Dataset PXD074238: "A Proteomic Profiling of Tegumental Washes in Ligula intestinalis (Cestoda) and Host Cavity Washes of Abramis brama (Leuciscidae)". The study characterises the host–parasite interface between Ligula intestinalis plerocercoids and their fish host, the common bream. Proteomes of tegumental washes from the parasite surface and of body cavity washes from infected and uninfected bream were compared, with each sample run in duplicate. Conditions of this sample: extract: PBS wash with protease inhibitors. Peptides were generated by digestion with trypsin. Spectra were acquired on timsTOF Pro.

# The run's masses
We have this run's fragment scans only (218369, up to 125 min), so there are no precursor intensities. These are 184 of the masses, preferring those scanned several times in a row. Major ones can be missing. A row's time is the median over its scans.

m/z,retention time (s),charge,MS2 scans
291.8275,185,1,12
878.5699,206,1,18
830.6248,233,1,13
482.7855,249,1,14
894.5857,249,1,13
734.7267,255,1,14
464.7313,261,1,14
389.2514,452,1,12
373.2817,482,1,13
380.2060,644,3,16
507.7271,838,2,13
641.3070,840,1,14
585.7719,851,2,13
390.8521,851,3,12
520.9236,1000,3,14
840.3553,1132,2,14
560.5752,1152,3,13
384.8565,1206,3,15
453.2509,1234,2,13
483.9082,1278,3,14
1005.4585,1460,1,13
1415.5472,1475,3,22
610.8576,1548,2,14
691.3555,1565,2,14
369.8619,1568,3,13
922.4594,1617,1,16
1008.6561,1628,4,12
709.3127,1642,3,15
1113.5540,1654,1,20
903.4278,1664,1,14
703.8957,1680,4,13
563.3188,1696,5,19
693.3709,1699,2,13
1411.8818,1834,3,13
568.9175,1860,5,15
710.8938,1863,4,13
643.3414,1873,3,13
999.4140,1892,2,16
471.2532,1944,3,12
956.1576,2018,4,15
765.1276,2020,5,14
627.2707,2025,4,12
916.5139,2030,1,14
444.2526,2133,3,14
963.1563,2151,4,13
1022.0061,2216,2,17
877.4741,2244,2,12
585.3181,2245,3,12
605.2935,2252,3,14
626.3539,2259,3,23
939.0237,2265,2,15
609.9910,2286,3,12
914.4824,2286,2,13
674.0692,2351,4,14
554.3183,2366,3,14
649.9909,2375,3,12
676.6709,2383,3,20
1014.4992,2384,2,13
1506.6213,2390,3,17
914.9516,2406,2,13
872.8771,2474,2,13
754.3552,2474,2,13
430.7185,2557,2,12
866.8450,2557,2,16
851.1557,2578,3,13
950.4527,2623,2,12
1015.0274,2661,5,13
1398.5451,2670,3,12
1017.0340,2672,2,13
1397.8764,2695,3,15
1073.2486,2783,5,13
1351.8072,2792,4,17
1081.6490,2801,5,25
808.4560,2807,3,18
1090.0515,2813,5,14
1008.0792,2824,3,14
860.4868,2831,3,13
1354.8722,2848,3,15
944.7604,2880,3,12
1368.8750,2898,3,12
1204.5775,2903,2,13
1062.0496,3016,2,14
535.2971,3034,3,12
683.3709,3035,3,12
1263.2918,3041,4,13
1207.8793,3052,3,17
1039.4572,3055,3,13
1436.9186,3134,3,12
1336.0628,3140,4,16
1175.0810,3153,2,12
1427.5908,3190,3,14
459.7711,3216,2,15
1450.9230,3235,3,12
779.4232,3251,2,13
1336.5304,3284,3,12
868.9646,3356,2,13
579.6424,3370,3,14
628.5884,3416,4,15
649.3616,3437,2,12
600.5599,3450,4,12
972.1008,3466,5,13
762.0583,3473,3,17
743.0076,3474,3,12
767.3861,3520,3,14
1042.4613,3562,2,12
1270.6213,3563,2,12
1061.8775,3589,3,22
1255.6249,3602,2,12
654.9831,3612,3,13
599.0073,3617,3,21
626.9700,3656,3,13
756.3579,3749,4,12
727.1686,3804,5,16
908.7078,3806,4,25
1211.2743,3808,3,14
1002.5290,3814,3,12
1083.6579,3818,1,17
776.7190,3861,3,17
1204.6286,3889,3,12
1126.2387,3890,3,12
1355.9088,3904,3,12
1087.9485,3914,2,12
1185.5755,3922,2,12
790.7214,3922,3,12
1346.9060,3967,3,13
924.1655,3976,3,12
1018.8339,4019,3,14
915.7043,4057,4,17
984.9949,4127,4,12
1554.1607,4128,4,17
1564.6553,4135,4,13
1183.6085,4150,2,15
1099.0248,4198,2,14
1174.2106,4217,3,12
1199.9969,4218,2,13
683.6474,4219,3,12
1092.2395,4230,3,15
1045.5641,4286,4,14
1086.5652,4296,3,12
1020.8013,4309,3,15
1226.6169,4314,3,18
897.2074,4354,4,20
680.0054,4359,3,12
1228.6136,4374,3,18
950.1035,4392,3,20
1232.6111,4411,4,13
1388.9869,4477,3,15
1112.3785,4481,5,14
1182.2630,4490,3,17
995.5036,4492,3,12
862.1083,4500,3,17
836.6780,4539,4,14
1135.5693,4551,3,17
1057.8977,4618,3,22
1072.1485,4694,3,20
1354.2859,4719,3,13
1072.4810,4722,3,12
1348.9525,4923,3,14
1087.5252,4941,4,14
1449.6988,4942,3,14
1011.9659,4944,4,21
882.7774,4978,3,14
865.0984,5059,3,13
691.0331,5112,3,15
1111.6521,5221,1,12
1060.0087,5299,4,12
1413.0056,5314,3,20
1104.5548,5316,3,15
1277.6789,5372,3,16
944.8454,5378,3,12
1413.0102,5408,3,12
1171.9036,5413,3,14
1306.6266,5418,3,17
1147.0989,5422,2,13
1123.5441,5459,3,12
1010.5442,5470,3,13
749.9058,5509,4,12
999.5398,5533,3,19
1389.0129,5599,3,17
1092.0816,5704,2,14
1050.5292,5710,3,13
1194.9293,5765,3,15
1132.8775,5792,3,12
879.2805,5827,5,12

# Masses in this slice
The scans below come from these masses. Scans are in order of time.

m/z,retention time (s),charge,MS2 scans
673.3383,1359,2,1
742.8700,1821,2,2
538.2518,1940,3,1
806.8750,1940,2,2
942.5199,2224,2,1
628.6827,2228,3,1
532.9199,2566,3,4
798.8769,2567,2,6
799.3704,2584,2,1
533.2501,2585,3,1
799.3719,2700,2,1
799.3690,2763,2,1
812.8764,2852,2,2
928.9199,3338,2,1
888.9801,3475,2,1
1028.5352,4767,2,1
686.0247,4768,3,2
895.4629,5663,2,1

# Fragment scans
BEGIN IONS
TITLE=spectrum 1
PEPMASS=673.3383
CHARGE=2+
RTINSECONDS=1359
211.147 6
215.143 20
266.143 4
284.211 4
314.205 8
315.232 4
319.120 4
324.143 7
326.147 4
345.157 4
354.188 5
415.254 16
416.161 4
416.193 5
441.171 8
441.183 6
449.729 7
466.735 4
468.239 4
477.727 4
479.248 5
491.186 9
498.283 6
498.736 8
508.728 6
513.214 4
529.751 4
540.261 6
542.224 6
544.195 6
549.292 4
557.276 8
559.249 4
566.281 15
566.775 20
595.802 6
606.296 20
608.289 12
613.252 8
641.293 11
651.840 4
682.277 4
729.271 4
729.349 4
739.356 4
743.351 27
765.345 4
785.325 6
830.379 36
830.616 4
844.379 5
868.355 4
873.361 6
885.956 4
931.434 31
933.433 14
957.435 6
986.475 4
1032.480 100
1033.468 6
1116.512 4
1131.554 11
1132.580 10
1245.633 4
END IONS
What each peak is: b2 at 215.143 | b3 at 314.205 | internal-TSH at 326.147 | b4 at 415.254 | internal-TSHD at 441.171 | b5-H2O at 498.283 | y10-H2O^2 at 557.276 | y10^2 at 566.281 | y5 at 606.296 | y6 at 743.351 | y7 at 830.379 | y8 at 931.434 | y9 at 1032.480 | y10 at 1131.554
Sequence: TLVTTSHDAC[+57.0215]IK
Reliability: secure

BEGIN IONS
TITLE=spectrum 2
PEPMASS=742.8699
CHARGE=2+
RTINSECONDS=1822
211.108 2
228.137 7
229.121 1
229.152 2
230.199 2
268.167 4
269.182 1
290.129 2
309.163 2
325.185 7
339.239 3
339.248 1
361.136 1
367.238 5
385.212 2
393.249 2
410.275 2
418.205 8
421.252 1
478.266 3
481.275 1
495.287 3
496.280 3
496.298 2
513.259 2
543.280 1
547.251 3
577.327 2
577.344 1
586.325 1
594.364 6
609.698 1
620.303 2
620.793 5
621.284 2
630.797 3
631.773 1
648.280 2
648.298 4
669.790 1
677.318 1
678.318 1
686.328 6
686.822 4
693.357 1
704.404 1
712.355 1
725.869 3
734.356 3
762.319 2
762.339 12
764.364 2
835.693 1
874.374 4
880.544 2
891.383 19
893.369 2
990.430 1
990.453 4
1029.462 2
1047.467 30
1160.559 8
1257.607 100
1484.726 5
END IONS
What each peak is: b2-NH3 at 211.108 | b2 at 228.137 | internal-VE at 229.121 | internal-PIG at 268.167 | b3 at 325.185 | y3 at 418.205 | b4-NH3 at 421.252 | b5-NH3 at 478.266 | b5 at 495.287 | internal-PIGVE at 496.280 | y4 at 547.251 | b6-NH3 at 577.327 | b6 at 594.364 | y11-H2O^2 at 620.303 | y11-NH3^2 at 620.793 | y5 at 648.298 | y12-H2O^2 at 677.318 | y12^2 at 686.328 | p-NH3^2 at 734.356 | y6 at 762.339 | y7 at 891.383 | y8 at 990.453 | y9-H2O at 1029.462 | y9 at 1047.467 | y10 at 1160.559 | y11 at 1257.607
Sequence: LNPIGVENTEENR
Reliability: secure

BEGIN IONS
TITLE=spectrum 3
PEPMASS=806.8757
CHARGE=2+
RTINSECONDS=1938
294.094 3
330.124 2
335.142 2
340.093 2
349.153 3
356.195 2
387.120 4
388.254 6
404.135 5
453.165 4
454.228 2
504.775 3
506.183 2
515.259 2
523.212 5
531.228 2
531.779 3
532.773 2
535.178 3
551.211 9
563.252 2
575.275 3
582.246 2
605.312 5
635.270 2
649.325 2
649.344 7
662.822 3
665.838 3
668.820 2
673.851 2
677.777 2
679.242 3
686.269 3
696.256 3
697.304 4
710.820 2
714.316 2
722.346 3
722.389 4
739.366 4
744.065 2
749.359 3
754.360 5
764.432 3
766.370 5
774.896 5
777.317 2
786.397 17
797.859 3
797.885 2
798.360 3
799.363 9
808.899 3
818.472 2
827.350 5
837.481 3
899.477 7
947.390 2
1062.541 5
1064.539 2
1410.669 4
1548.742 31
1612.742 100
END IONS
What each peak is: internal-SNF at 349.153 | b4-NH3 at 387.120 | y3 at 388.254 | b4 at 404.135 | a5 at 523.212 | y8^2 at 531.779 | b5 at 551.211 | y9^2 at 605.312 | y5 at 649.325 | b6-H2O at 696.256 | y6-CH4SO at 722.389 | y12^2 at 749.359 | y6 at 786.397 | p-H2O^2 at 797.859 | p-NH3^2 at 798.360 | a7 at 799.363 | b7 at 827.350 | y7 at 899.477 | b8-NH3 at 947.390 | y8 at 1062.541 | y11 at 1410.669 | p at 1612.742
Sequence: DSSNFYLHM[+15.9949]NQLK
Reliability: secure

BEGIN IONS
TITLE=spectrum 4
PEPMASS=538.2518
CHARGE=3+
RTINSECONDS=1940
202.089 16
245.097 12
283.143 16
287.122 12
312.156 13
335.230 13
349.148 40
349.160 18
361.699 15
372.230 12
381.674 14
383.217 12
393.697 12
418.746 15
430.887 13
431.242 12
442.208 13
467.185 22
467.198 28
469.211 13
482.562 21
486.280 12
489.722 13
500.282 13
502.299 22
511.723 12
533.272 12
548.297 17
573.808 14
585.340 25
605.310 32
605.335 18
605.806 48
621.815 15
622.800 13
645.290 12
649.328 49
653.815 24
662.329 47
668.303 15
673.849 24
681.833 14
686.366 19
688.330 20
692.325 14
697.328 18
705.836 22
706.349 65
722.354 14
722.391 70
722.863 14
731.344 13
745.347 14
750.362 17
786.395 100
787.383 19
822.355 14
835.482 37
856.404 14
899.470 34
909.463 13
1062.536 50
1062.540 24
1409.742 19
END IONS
Same neutral mass as scan 3, in a different charge state and at about the same time. The peaks in common include scan 3's y5, y6, y7, y8 and y9^2.
What each peak is: internal-SNF at 349.148 | y6-CH4SO^2 at 361.699 | y6^2 at 393.697 | y4 at 502.299 | y5-CH4SO at 585.340 | y9^2 at 605.310 | y5 at 649.328 | y10-NH3^2 at 653.815 | y10^2 at 662.329 | y11-CH4SO^2 at 673.849 | y11-NH3^2 at 697.328 | y11^2 at 705.836 | y6-CH4SO at 722.391 | y6 at 786.395 | y7-CH4SO at 835.482 | y7 at 899.470 | y8 at 1062.540
Sequence: DSSNFYLHM[+15.9949]NQLK
Reliability: secure

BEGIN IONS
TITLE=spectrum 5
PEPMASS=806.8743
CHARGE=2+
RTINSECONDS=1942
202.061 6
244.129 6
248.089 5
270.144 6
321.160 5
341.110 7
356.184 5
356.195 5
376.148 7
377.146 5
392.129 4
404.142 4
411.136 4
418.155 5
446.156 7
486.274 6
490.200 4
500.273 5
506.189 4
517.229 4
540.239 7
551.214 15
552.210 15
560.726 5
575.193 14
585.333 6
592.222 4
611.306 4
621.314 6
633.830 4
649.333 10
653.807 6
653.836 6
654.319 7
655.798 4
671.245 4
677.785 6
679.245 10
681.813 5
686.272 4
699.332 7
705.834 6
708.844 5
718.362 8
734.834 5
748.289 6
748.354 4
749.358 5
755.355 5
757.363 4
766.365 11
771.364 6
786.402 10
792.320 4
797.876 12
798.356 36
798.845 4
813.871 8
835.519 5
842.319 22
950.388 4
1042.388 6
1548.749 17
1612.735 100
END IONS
Same neutral mass as scan 4, at another charge and at about the same time. Shared peaks include that scan's y5, y6 and y11^2.
What each peak is: a4 at 376.148 | b4 at 404.142 | b5 at 551.214 | y5-CH4SO at 585.333 | y5 at 649.333 | y10-NH3^2 at 653.807 | y11^2 at 705.834 | y12^2 at 749.358 | y6 at 786.402 | p-H2O^2 at 797.876 | p-NH3^2 at 798.356 | p at 1612.735
Sequence: DSSNFYLHM[+15.9949]NQLK
Reliability: secure

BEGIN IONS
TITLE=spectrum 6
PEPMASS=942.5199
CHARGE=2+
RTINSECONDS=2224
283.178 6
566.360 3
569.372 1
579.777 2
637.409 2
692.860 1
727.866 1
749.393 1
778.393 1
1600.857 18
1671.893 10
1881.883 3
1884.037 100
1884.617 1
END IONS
What each peak is: internal-PGK at 283.178 | b6 at 566.360 | y8 at 778.393 | y17 at 1600.857 | y18 at 1671.893 | p at 1884.037
Sequence: IVAPGKGILAADESTGSVAK
Reliability: uncertain

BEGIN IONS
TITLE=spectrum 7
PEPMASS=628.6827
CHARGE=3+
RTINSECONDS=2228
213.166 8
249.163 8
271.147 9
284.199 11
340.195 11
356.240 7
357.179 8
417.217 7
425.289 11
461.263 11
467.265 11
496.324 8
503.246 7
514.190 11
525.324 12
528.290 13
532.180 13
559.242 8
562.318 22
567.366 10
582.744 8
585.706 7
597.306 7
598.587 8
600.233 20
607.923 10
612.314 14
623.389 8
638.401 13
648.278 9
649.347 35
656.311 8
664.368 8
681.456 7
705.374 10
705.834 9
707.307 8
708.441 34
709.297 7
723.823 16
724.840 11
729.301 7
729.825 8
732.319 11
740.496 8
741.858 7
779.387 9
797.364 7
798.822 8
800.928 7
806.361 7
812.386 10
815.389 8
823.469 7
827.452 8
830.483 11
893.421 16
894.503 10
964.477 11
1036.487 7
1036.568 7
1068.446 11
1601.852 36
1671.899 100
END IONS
What each peak is: b3 at 284.199 | b9^2 at 425.289 | y5 at 461.263 | b11^2 at 496.324 | y6 at 562.318 | b7 at 623.389 | y7 at 649.347 | y17^2 at 800.928 | y18-H2O^2 at 827.452 | y9 at 893.421 | y10 at 964.477 | y18 at 1671.899
Sequence: IVAPGKGILAADESTGSVAK
Reliability: probable

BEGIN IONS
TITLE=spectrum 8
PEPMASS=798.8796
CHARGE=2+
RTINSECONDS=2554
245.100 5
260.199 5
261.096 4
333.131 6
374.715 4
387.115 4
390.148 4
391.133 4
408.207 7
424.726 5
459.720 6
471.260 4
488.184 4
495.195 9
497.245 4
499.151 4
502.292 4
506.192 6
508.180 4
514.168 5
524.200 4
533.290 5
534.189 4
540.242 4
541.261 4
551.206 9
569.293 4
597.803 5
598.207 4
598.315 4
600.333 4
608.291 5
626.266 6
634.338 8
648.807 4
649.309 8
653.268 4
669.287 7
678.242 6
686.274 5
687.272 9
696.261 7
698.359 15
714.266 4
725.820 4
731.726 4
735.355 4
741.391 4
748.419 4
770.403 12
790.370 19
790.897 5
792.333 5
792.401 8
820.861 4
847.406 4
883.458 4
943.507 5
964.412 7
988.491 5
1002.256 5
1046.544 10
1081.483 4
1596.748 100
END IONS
Against scan 4, the neutral mass is about 15.99 Da lighter. The peaks in common include scan 4's y4. Moved by the same mass: that scan's y6 to 770.403, y8 to 1046.544.
What each peak is: y2 at 260.199 | b4-NH3 at 387.115 | y4 at 502.292 | b5-NH3 at 534.189 | b5 at 551.206 | b11^2 at 669.287 | a6 at 686.274 | b6-H2O at 696.261 | b6 at 714.266 | b12^2 at 725.820 | y6 at 770.403 | p-NH3^2 at 790.370 | b8 at 964.412 | y8 at 1046.544 | p at 1596.748
Sequence: DSSNFYLHMNQLK
Reliability: secure

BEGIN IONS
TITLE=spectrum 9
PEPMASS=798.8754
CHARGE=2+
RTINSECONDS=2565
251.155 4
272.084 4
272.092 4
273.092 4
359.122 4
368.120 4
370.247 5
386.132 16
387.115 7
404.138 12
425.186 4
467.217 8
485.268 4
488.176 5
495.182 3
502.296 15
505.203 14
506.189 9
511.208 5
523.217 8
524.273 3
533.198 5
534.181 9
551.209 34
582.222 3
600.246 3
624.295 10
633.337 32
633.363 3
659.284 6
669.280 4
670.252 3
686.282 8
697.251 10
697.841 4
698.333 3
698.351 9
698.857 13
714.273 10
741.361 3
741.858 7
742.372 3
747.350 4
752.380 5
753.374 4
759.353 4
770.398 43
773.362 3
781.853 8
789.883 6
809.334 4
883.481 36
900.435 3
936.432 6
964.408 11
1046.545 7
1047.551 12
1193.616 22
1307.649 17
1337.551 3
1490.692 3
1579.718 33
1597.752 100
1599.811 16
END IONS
Same precursor as scan 8 and at about the same time. Shared peaks include that scan's b5, b6, b8, b11^2, y4, y6 and y8.
What each peak is: b3-H2O at 272.084 | b4-H2O at 386.132 | b4-NH3 at 387.115 | b4 at 404.138 | y4-NH3 at 485.268 | y4 at 502.296 | internal-HMNQ at 511.208 | a5 at 523.217 | b5-H2O at 533.198 | b5-NH3 at 534.181 | b5 at 551.209 | y5 at 633.337 | b11^2 at 669.280 | b6-NH3 at 697.251 | y11^2 at 697.841 | b6 at 714.273 | y12^2 at 741.361 | y6-NH3 at 753.374 | y6 at 770.398 | p-H2O^2 at 789.883 | b7-H2O at 809.334 | y7 at 883.481 | b8 at 964.408 | y8 at 1046.545 | y9 at 1193.616 | y10 at 1307.649 | b11 at 1337.551
Sequence: DSSNFYLHMNQLK
Reliability: secure

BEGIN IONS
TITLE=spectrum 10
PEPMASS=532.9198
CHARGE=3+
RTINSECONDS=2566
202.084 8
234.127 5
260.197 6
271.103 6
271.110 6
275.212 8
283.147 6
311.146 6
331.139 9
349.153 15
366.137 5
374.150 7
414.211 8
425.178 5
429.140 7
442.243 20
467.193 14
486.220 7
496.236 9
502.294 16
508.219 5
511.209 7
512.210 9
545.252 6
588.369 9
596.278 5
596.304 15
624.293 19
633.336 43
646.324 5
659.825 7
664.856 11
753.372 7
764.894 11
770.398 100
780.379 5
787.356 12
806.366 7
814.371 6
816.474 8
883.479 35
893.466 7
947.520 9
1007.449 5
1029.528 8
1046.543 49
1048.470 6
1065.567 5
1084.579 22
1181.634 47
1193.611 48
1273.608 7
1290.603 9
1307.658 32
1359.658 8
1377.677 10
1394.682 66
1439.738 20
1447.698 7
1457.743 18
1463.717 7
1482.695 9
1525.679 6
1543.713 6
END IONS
The same neutral mass as scan 9, at another charge and at about the same time. Recurring here: scan 9's y4, y5, y6, y7, y8, y9 and y10.
What each peak is: y2 at 260.197 | internal-SNF-H2O at 331.139 | internal-SNF at 349.153 | internal-MNQ at 374.150 | internal-YLH at 414.211 | internal-NFY at 425.178 | y7^2 at 442.243 | internal-LHMN at 496.236 | y4 at 502.294 | internal-HMNQ at 511.209 | internal-SNFY at 512.210 | internal-YLHM at 545.252 | y5 at 633.336 | y6-NH3 at 753.372 | y6 at 770.398 | y7 at 883.479 | y8-NH3 at 1029.528 | y8 at 1046.543 | y9 at 1193.611 | y10 at 1307.658 | y11-NH3 at 1377.677 | y11 at 1394.682 | y12-H2O at 1463.717
Sequence: DSSNFYLHMNQLK
Reliability: secure

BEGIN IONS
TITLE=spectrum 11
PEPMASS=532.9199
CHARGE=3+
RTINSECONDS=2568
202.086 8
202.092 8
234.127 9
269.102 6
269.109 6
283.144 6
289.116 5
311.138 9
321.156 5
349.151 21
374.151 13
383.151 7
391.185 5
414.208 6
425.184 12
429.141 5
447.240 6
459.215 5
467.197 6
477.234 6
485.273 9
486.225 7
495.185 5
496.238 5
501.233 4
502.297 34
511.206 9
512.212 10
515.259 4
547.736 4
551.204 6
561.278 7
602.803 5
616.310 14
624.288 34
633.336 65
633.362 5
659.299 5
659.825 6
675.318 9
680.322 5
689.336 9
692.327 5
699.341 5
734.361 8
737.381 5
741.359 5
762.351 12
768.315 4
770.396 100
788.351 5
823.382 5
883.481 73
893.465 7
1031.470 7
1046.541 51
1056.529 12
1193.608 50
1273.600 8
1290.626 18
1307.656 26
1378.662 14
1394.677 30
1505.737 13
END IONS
The same precursor as scan 10 and at about the same time. Recurring here: that scan's y4, y5, y6, y7, y8, y9, y10 and y11.
What each peak is: internal-FY-CO at 283.144 | internal-SSN at 289.116 | internal-FY at 311.138 | internal-SNF at 349.151 | internal-HMN at 383.151 | y4-NH3 at 485.273 | y4 at 502.297 | internal-HMNQ at 511.206 | internal-SNFY at 512.212 | y8-NH3^2 at 515.259 | b5 at 551.204 | internal-FYLH at 561.278 | y5-NH3 at 616.310 | y5 at 633.336 | y11-NH3^2 at 689.336 | y12^2 at 741.359 | y6 at 770.396 | y7 at 883.481 | y8 at 1046.541 | y9 at 1193.608 | y10-NH3 at 1290.626 | y10 at 1307.656 | y11 at 1394.677
Sequence: DSSNFYLHMNQLK
Reliability: secure

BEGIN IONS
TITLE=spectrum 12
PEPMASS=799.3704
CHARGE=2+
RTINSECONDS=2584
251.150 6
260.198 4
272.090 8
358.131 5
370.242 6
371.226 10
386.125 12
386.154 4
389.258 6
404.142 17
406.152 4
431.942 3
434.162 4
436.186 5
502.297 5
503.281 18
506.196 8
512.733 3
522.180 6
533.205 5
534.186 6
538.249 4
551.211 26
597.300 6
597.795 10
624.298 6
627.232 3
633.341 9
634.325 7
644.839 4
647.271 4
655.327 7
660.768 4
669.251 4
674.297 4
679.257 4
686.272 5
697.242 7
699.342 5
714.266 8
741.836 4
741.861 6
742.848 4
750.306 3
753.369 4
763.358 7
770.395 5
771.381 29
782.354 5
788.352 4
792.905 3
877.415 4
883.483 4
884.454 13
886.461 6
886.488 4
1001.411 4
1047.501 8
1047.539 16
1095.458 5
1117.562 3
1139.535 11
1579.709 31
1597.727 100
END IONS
Relative to scan 8, this peptide measures about 0.98 Da heavier. The peaks in common include scan 8's b5, b6 and y2. Shifted by that mass: that scan's y4 to 503.281, y6 to 771.381, y8 to 1047.539.
What each peak is: y2 at 260.198 | b3-H2O at 272.090 | y3-NH3 at 371.226 | b4-H2O at 386.125 | b4 at 404.142 | internal-SSNF at 436.186 | y4 at 503.281 | b5-H2O at 533.205 | b5-NH3 at 534.186 | b5 at 551.211 | y9^2 at 597.795 | y5 at 634.325 | b11-H2O^2 at 660.768 | b6-NH3 at 697.242 | b6 at 714.266 | y12^2 at 741.861 | y6 at 771.381 | y7 at 884.454 | y8 at 1047.539 | b9 at 1095.458 | p at 1597.727
Sequence: DSSNFYLHMN[+0.9840]QLK
Reliability: favoured
Close rivals: DSSNFYLHMNQ[+0.9840]LK - outside chance
The fragments leave the site open.

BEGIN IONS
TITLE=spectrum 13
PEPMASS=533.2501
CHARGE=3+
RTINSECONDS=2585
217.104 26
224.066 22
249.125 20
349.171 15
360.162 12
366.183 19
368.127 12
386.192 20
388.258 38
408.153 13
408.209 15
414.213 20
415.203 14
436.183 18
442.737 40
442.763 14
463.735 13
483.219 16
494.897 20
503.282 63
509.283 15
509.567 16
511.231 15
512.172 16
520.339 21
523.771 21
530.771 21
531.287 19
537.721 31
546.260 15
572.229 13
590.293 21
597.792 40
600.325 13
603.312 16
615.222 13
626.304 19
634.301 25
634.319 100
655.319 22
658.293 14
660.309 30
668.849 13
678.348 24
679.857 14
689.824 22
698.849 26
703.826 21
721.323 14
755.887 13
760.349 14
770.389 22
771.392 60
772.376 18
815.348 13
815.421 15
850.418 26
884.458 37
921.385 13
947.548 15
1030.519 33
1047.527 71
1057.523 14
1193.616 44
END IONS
Relative to scan 8, the neutral mass is about 0.98 Da heavier. Moved by the same mass: scan 8's y4 to 503.282, y6 to 771.392, y8 to 1047.527.
What each peak is: y6^2 at 386.192 | y3 at 388.258 | internal-YLH at 414.213 | internal-SSNF at 436.183 | y7^2 at 442.737 | y4 at 503.282 | y9^2 at 597.792 | y5 at 634.319 | y11-NH3^2 at 689.824 | y6 at 771.392 | y7 at 884.458 | y8-NH3 at 1030.519 | y8 at 1047.527
Sequence: DSSNFYLHMN[+0.9840]QLK
Reliability: probable
Close rivals: DSSNFYLHMNQ[+0.9840]LK - outside chance
The fragments leave the site open.

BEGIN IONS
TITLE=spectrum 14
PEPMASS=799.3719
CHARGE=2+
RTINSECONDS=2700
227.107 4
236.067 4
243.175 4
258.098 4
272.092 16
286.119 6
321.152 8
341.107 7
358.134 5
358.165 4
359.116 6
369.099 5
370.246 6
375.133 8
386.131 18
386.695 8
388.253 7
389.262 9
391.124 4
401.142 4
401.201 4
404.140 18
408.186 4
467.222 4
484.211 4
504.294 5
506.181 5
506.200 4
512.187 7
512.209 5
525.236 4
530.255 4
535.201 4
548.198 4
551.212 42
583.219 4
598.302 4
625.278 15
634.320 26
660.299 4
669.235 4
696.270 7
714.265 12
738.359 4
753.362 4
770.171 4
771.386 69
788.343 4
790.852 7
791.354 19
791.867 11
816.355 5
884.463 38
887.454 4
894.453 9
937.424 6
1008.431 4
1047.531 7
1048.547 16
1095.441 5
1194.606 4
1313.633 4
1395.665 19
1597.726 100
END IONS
The same neutral mass as scan 13, in a different charge state, but 2 min later. Recurring here: that scan's y3, y5, y6, y7 and y8.
What each peak is: y2-NH3 at 243.175 | b3-H2O at 272.092 | y3-H2O at 370.246 | internal-MN[+0.9840]Q at 375.133 | b4-H2O at 386.131 | y3 at 388.253 | b4 at 404.140 | internal-HMN[+0.9840]Q at 512.187 | internal-SNFY at 512.209 | b5 at 551.212 | y5 at 634.320 | b6-H2O at 696.270 | b6 at 714.265 | y6 at 771.386 | p-NH3^2 at 790.852 | y7 at 884.463 | y8 at 1047.531 | b9 at 1095.441 | y9 at 1194.606 | y11 at 1395.665 | p at 1597.726
Sequence: DSSNFYLHMN[+0.9840]QLK
Reliability: secure

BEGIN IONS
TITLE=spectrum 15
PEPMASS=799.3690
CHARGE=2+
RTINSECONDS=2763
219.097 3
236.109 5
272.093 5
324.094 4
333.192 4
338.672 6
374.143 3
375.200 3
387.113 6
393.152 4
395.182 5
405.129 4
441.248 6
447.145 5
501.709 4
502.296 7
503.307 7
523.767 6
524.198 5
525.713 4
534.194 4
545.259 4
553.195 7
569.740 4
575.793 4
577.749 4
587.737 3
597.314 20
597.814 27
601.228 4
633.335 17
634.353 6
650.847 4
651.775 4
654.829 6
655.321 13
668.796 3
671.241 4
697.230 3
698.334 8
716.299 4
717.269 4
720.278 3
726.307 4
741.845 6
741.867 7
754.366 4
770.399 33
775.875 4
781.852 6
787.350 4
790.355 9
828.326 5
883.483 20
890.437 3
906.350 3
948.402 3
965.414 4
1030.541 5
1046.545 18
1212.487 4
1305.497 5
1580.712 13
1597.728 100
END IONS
Relative to scan 8, the neutral mass is about 0.98 Da heavier. Shared peaks include that scan's y4, y6 and y8. Shifted by that mass, divided by the ion's charge: that scan's b12^2 to 726.307.
What each peak is: b4-H2O at 387.113 | b4 at 405.129 | y4 at 502.296 | y8^2 at 523.767 | b5-H2O at 534.194 | y9^2 at 597.314 | y9^2 iso1 at 597.814 | y5 at 633.335 | y10^2 at 654.829 | y11^2 at 698.334 | b12^2 at 726.307 | y12^2 at 741.845 | y6 at 770.399 | p-H2O^2 at 790.355 | b7 at 828.326 | y7 at 883.483 | b8 at 965.414 | y8 at 1046.545 | p at 1597.728
Sequence: DSSN[+0.9840]FYLHMNQLK
Reliability: secure

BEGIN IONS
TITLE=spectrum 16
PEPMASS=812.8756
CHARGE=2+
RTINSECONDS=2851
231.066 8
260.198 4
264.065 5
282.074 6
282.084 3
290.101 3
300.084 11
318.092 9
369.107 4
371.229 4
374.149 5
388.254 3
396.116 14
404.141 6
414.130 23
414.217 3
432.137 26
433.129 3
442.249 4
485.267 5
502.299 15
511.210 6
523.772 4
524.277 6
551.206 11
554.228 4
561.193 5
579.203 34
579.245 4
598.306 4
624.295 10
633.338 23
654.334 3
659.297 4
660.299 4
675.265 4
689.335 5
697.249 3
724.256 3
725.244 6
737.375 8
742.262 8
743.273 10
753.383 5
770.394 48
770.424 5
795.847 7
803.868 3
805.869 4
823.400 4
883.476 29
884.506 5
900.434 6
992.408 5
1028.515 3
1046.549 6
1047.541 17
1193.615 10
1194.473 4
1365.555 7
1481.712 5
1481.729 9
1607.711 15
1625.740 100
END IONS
Against scan 8, this peptide measures about 27.99 Da heavier. Recurring here: scan 8's y2, y4, y6 and y8. Moved by the same mass: that scan's b5 to 579.203, b6 to 742.262, b8 to 992.408.
What each peak is: y2 at 260.198 | a3 at 290.101 | b3-H2O at 300.084 | b3 at 318.092 | y3-NH3 at 371.229 | internal-MNQ at 374.149 | y3 at 388.254 | a4 at 404.141 | b4-H2O at 414.130 | b4 at 432.137 | y7^2 at 442.249 | y4-NH3 at 485.267 | y4 at 502.299 | internal-HMNQ at 511.210 | y8^2 at 523.772 | a5 at 551.206 | b5-H2O at 561.193 | b5 at 579.203 | y5 at 633.338 | y10^2 at 654.334 | y11-NH3^2 at 689.335 | b6-H2O at 724.256 | b6-NH3 at 725.244 | b6 at 742.262 | y6-NH3 at 753.383 | y6 at 770.394 | p-H2O^2 at 803.868 | y7 at 883.476 | b8 at 992.408 | y8 at 1046.549 | y9 at 1193.615 | b11 at 1365.555 | y12 at 1481.729
Sequence: [+27.9949]-DSSNFYLHMNQLK
Reliability: probable

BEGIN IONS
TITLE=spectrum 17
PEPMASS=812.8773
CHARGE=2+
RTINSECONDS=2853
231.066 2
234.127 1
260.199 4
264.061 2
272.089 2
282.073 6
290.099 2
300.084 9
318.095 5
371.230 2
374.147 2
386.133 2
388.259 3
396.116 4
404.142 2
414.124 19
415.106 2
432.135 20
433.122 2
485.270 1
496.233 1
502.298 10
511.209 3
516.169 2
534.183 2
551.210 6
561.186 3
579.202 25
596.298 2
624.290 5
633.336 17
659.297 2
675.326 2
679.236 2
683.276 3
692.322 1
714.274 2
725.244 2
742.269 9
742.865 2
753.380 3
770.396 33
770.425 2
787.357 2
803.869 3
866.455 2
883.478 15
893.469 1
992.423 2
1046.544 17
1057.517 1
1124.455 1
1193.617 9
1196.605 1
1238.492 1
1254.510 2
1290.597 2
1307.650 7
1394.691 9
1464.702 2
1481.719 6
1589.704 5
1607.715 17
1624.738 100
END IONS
Same precursor as scan 16 and at about the same time. Recurring here: scan 16's y3, y4, y5, y6, y7, y8, y9 and y12.
What each peak is: y2 at 260.199 | a3 at 290.099 | b3-H2O at 300.084 | b3 at 318.095 | y3-NH3 at 371.230 | internal-MNQ at 374.147 | y3 at 388.259 | a4 at 404.142 | b4-H2O at 414.124 | b4-NH3 at 415.106 | b4 at 432.135 | y4-NH3 at 485.270 | internal-LHMN at 496.233 | y4 at 502.298 | internal-HMNQ at 511.209 | a5 at 551.210 | b5-H2O at 561.186 | b5 at 579.202 | y5 at 633.336 | b11^2 at 683.276 | a6 at 714.274 | b6-NH3 at 725.244 | b6 at 742.269 | y6-NH3 at 753.380 | y6 at 770.396 | p-H2O^2 at 803.869 | y7-NH3 at 866.455 | y7 at 883.478 | b8 at 992.423 | y8 at 1046.544 | y9 at 1193.617 | y10 at 1307.650 | y11 at 1394.691 | y12-NH3 at 1464.702 | y12 at 1481.719 | p at 1624.738
Sequence: [+27.9949]-DSSNFYLHMNQLK
Reliability: probable

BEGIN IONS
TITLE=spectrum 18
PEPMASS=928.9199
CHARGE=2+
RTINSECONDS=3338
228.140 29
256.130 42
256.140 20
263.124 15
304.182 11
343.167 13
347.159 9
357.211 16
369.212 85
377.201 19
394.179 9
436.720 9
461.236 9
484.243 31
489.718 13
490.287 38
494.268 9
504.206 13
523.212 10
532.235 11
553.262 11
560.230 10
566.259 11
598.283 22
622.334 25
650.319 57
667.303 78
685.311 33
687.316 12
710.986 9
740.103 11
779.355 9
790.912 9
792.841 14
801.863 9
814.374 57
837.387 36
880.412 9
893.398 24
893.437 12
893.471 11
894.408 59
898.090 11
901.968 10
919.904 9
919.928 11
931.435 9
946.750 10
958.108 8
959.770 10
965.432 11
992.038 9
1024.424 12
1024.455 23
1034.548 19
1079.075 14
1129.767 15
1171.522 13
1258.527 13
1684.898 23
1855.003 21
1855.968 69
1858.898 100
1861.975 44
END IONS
What each peak is: b3 at 256.130 | y3-H2O at 357.211 | b4 at 369.212 | b5 at 484.243 | b6 at 598.283 | b7-H2O at 667.303 | b7 at 685.311 | y14-NH3^2 at 792.841 | b8-H2O at 814.374 | y7 at 837.387 | y8 at 894.408 | p-H2O^2 at 919.904
Sequence: [+27.9949]-GAVLDNSFMGSNC[+57.0215]TVEK
Reliability: uncertain

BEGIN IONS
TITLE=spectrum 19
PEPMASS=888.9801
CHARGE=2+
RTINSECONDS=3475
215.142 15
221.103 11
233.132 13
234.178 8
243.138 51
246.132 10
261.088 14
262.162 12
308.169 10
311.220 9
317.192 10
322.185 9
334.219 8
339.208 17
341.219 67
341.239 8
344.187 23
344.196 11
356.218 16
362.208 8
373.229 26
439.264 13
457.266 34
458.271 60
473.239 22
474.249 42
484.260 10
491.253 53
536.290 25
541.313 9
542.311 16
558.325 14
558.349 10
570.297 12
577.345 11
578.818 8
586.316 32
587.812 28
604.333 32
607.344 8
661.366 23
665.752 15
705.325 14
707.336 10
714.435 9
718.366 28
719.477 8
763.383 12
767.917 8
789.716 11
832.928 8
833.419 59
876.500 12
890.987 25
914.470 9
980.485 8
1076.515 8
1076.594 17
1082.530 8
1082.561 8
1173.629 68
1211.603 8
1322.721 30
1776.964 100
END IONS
What each peak is: a2 at 215.142 | b2 at 243.138 | y3 at 341.219 | internal-ITF-H2O at 344.196 | b3 at 356.218 | internal-ITF at 362.208 | b4 at 457.266 | internal-EITF at 491.253 | internal-YPFK at 536.290 | b5-H2O at 586.316 | b5 at 604.333 | internal-PAEYPF at 705.325 | y13^2 at 767.917 | y7 at 876.500 | y10 at 1173.629 | p at 1776.964
Sequence: IEITFPAEYPFKPPK
Reliability: secure

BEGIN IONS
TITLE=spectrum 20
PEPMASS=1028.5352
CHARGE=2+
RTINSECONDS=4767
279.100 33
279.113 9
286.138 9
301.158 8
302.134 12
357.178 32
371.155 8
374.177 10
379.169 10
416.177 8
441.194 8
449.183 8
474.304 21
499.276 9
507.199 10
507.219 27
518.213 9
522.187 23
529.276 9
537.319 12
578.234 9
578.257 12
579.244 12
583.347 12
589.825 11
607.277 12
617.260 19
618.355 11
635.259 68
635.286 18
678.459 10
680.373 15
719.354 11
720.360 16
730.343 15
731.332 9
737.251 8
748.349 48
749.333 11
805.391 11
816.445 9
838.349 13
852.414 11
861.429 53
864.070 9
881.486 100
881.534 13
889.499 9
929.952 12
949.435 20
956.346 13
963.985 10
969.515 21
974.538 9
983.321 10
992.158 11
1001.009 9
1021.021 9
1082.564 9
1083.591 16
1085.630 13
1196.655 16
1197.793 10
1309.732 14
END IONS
What each peak is: b2 at 279.100 | internal-IDAG at 357.178 | b3-H2O at 374.177 | y4 at 474.304 | b4 at 507.199 | b5 at 578.257 | y10-NH3^2 at 589.825 | a6 at 607.277 | b6-H2O at 617.260 | b6 at 635.259 | a7 at 720.360 | b7-H2O at 730.343 | b7 at 748.349 | b8 at 861.429 | y7 at 881.486 | y16^2 at 889.499 | b9 at 974.538 | y9 at 1082.564
Sequence: DYIDAGLLLNSPYFSVLR
Reliability: secure

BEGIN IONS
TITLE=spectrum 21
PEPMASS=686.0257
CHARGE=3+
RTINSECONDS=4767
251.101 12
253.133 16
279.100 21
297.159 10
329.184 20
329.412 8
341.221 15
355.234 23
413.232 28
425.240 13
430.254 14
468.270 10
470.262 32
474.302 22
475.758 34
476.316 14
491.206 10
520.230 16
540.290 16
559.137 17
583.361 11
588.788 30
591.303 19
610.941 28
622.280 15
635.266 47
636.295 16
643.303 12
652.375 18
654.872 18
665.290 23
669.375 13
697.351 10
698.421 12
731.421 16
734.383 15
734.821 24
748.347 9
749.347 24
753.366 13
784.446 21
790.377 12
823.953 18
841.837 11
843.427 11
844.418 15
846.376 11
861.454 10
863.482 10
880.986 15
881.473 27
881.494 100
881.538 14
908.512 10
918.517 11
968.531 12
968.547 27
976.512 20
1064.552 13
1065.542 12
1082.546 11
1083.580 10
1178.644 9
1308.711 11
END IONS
Same neutral mass as scan 20, at another charge and at about the same time. The peaks in common include that scan's b2, b6, b7, y4, y7 and y9.
What each peak is: a2 at 251.101 | b2 at 279.100 | internal-LLN at 341.221 | internal-AGLL at 355.234 | y4 at 474.302 | y8-H2O^2 at 475.758 | b6 at 635.266 | y11^2 at 654.872 | y13-NH3^2 at 731.421 | b7 at 748.347 | y6 at 784.446 | y15-H2O^2 at 823.953 | b8-H2O at 843.427 | y7-H2O at 863.482 | y16-NH3^2 at 880.986 | y7 at 881.494 | y8 at 968.531 | y9-H2O at 1064.552 | y9-NH3 at 1065.542 | y9 at 1082.546 | y10-NH3 at 1178.644 | y11 at 1308.711
Sequence: DYIDAGLLLNSPYFSVLR
Reliability: probable

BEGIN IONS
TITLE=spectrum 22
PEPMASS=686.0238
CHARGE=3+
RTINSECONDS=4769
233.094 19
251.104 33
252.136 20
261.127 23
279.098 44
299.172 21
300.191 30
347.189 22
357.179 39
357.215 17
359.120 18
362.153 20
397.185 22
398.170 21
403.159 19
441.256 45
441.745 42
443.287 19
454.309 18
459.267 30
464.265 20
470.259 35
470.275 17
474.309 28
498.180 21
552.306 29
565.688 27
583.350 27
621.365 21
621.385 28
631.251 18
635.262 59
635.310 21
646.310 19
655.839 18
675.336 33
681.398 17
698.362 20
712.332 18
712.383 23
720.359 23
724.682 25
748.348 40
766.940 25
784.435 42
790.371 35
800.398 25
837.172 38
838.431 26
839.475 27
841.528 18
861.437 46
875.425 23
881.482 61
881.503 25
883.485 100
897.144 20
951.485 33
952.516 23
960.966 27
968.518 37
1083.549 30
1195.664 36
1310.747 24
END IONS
Same precursor as scan 21 and at about the same time. The peaks in common include scan 21's b2, b6, b7, y4, y6, y7 and y8.
What each peak is: a2 at 251.104 | b2 at 279.098 | internal-SVL at 300.191 | internal-IDAG at 357.179 | internal-YFS at 398.170 | y7^2 at 441.256 | y4 at 474.309 | y5 at 621.365 | b6 at 635.262 | a7 at 720.359 | b7 at 748.348 | y14-NH3^2 at 766.940 | y6 at 784.435 | b8 at 861.437 | y7 at 881.482 | y8-NH3 at 951.485 | y8 at 968.518 | y10 at 1195.664
Sequence: DYIDAGLLLNSPYFSVLR
Reliability: secure

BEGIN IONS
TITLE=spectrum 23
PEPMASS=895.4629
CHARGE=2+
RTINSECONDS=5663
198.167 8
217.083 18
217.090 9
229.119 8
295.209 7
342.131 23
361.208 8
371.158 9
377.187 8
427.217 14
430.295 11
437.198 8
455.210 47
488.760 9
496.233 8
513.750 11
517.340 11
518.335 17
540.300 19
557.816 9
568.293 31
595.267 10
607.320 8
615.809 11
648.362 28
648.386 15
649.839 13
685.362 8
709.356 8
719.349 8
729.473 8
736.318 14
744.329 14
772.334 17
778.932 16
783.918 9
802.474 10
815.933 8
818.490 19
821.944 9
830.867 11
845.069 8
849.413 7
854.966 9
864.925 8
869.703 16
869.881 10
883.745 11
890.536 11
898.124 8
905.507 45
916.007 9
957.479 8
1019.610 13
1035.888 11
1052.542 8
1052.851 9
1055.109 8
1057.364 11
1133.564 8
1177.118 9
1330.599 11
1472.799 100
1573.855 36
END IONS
What each peak is: b2 at 217.083 | internal-PDE at 342.131 | y4 at 430.295 | y5 at 517.340 | y6 at 648.386 | b7 at 772.334 | y8 at 818.490 | y9 at 905.507 | y14 at 1472.799 | y15 at 1573.855
Sequence: DTTPDELLSAVMSAVIK
Reliability: secure

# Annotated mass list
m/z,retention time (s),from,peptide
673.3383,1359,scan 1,TLVTTSHDAC[+57.0215]IK
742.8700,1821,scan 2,LNPIGVENTEENR
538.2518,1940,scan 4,DSSNFYLHM[+15.9949]NQLK
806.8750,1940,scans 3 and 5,DSSNFYLHM[+15.9949]NQLK
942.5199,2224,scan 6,IVAPGKGILAADESTGSVAK (uncertain)
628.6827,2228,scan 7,IVAPGKGILAADESTGSVAK
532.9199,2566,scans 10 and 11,DSSNFYLHMNQLK
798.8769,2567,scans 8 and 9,DSSNFYLHMNQLK
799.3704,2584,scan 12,DSSNFYLHMN[+0.9840]QLK (site uncertain)
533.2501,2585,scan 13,DSSNFYLHMN[+0.9840]QLK (site uncertain)
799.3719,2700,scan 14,DSSNFYLHMN[+0.9840]QLK
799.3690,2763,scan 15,DSSN[+0.9840]FYLHMNQLK
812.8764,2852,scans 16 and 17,[+27.9949]-DSSNFYLHMNQLK
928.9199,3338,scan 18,[+27.9949]-GAVLDNSFMGSNC[+57.0215]TVEK (only a guess)
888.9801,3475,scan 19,IEITFPAEYPFKPPK
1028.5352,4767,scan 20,DYIDAGLLLNSPYFSVLR
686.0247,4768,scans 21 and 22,DYIDAGLLLNSPYFSVLR
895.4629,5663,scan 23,DTTPDELLSAVMSAVIK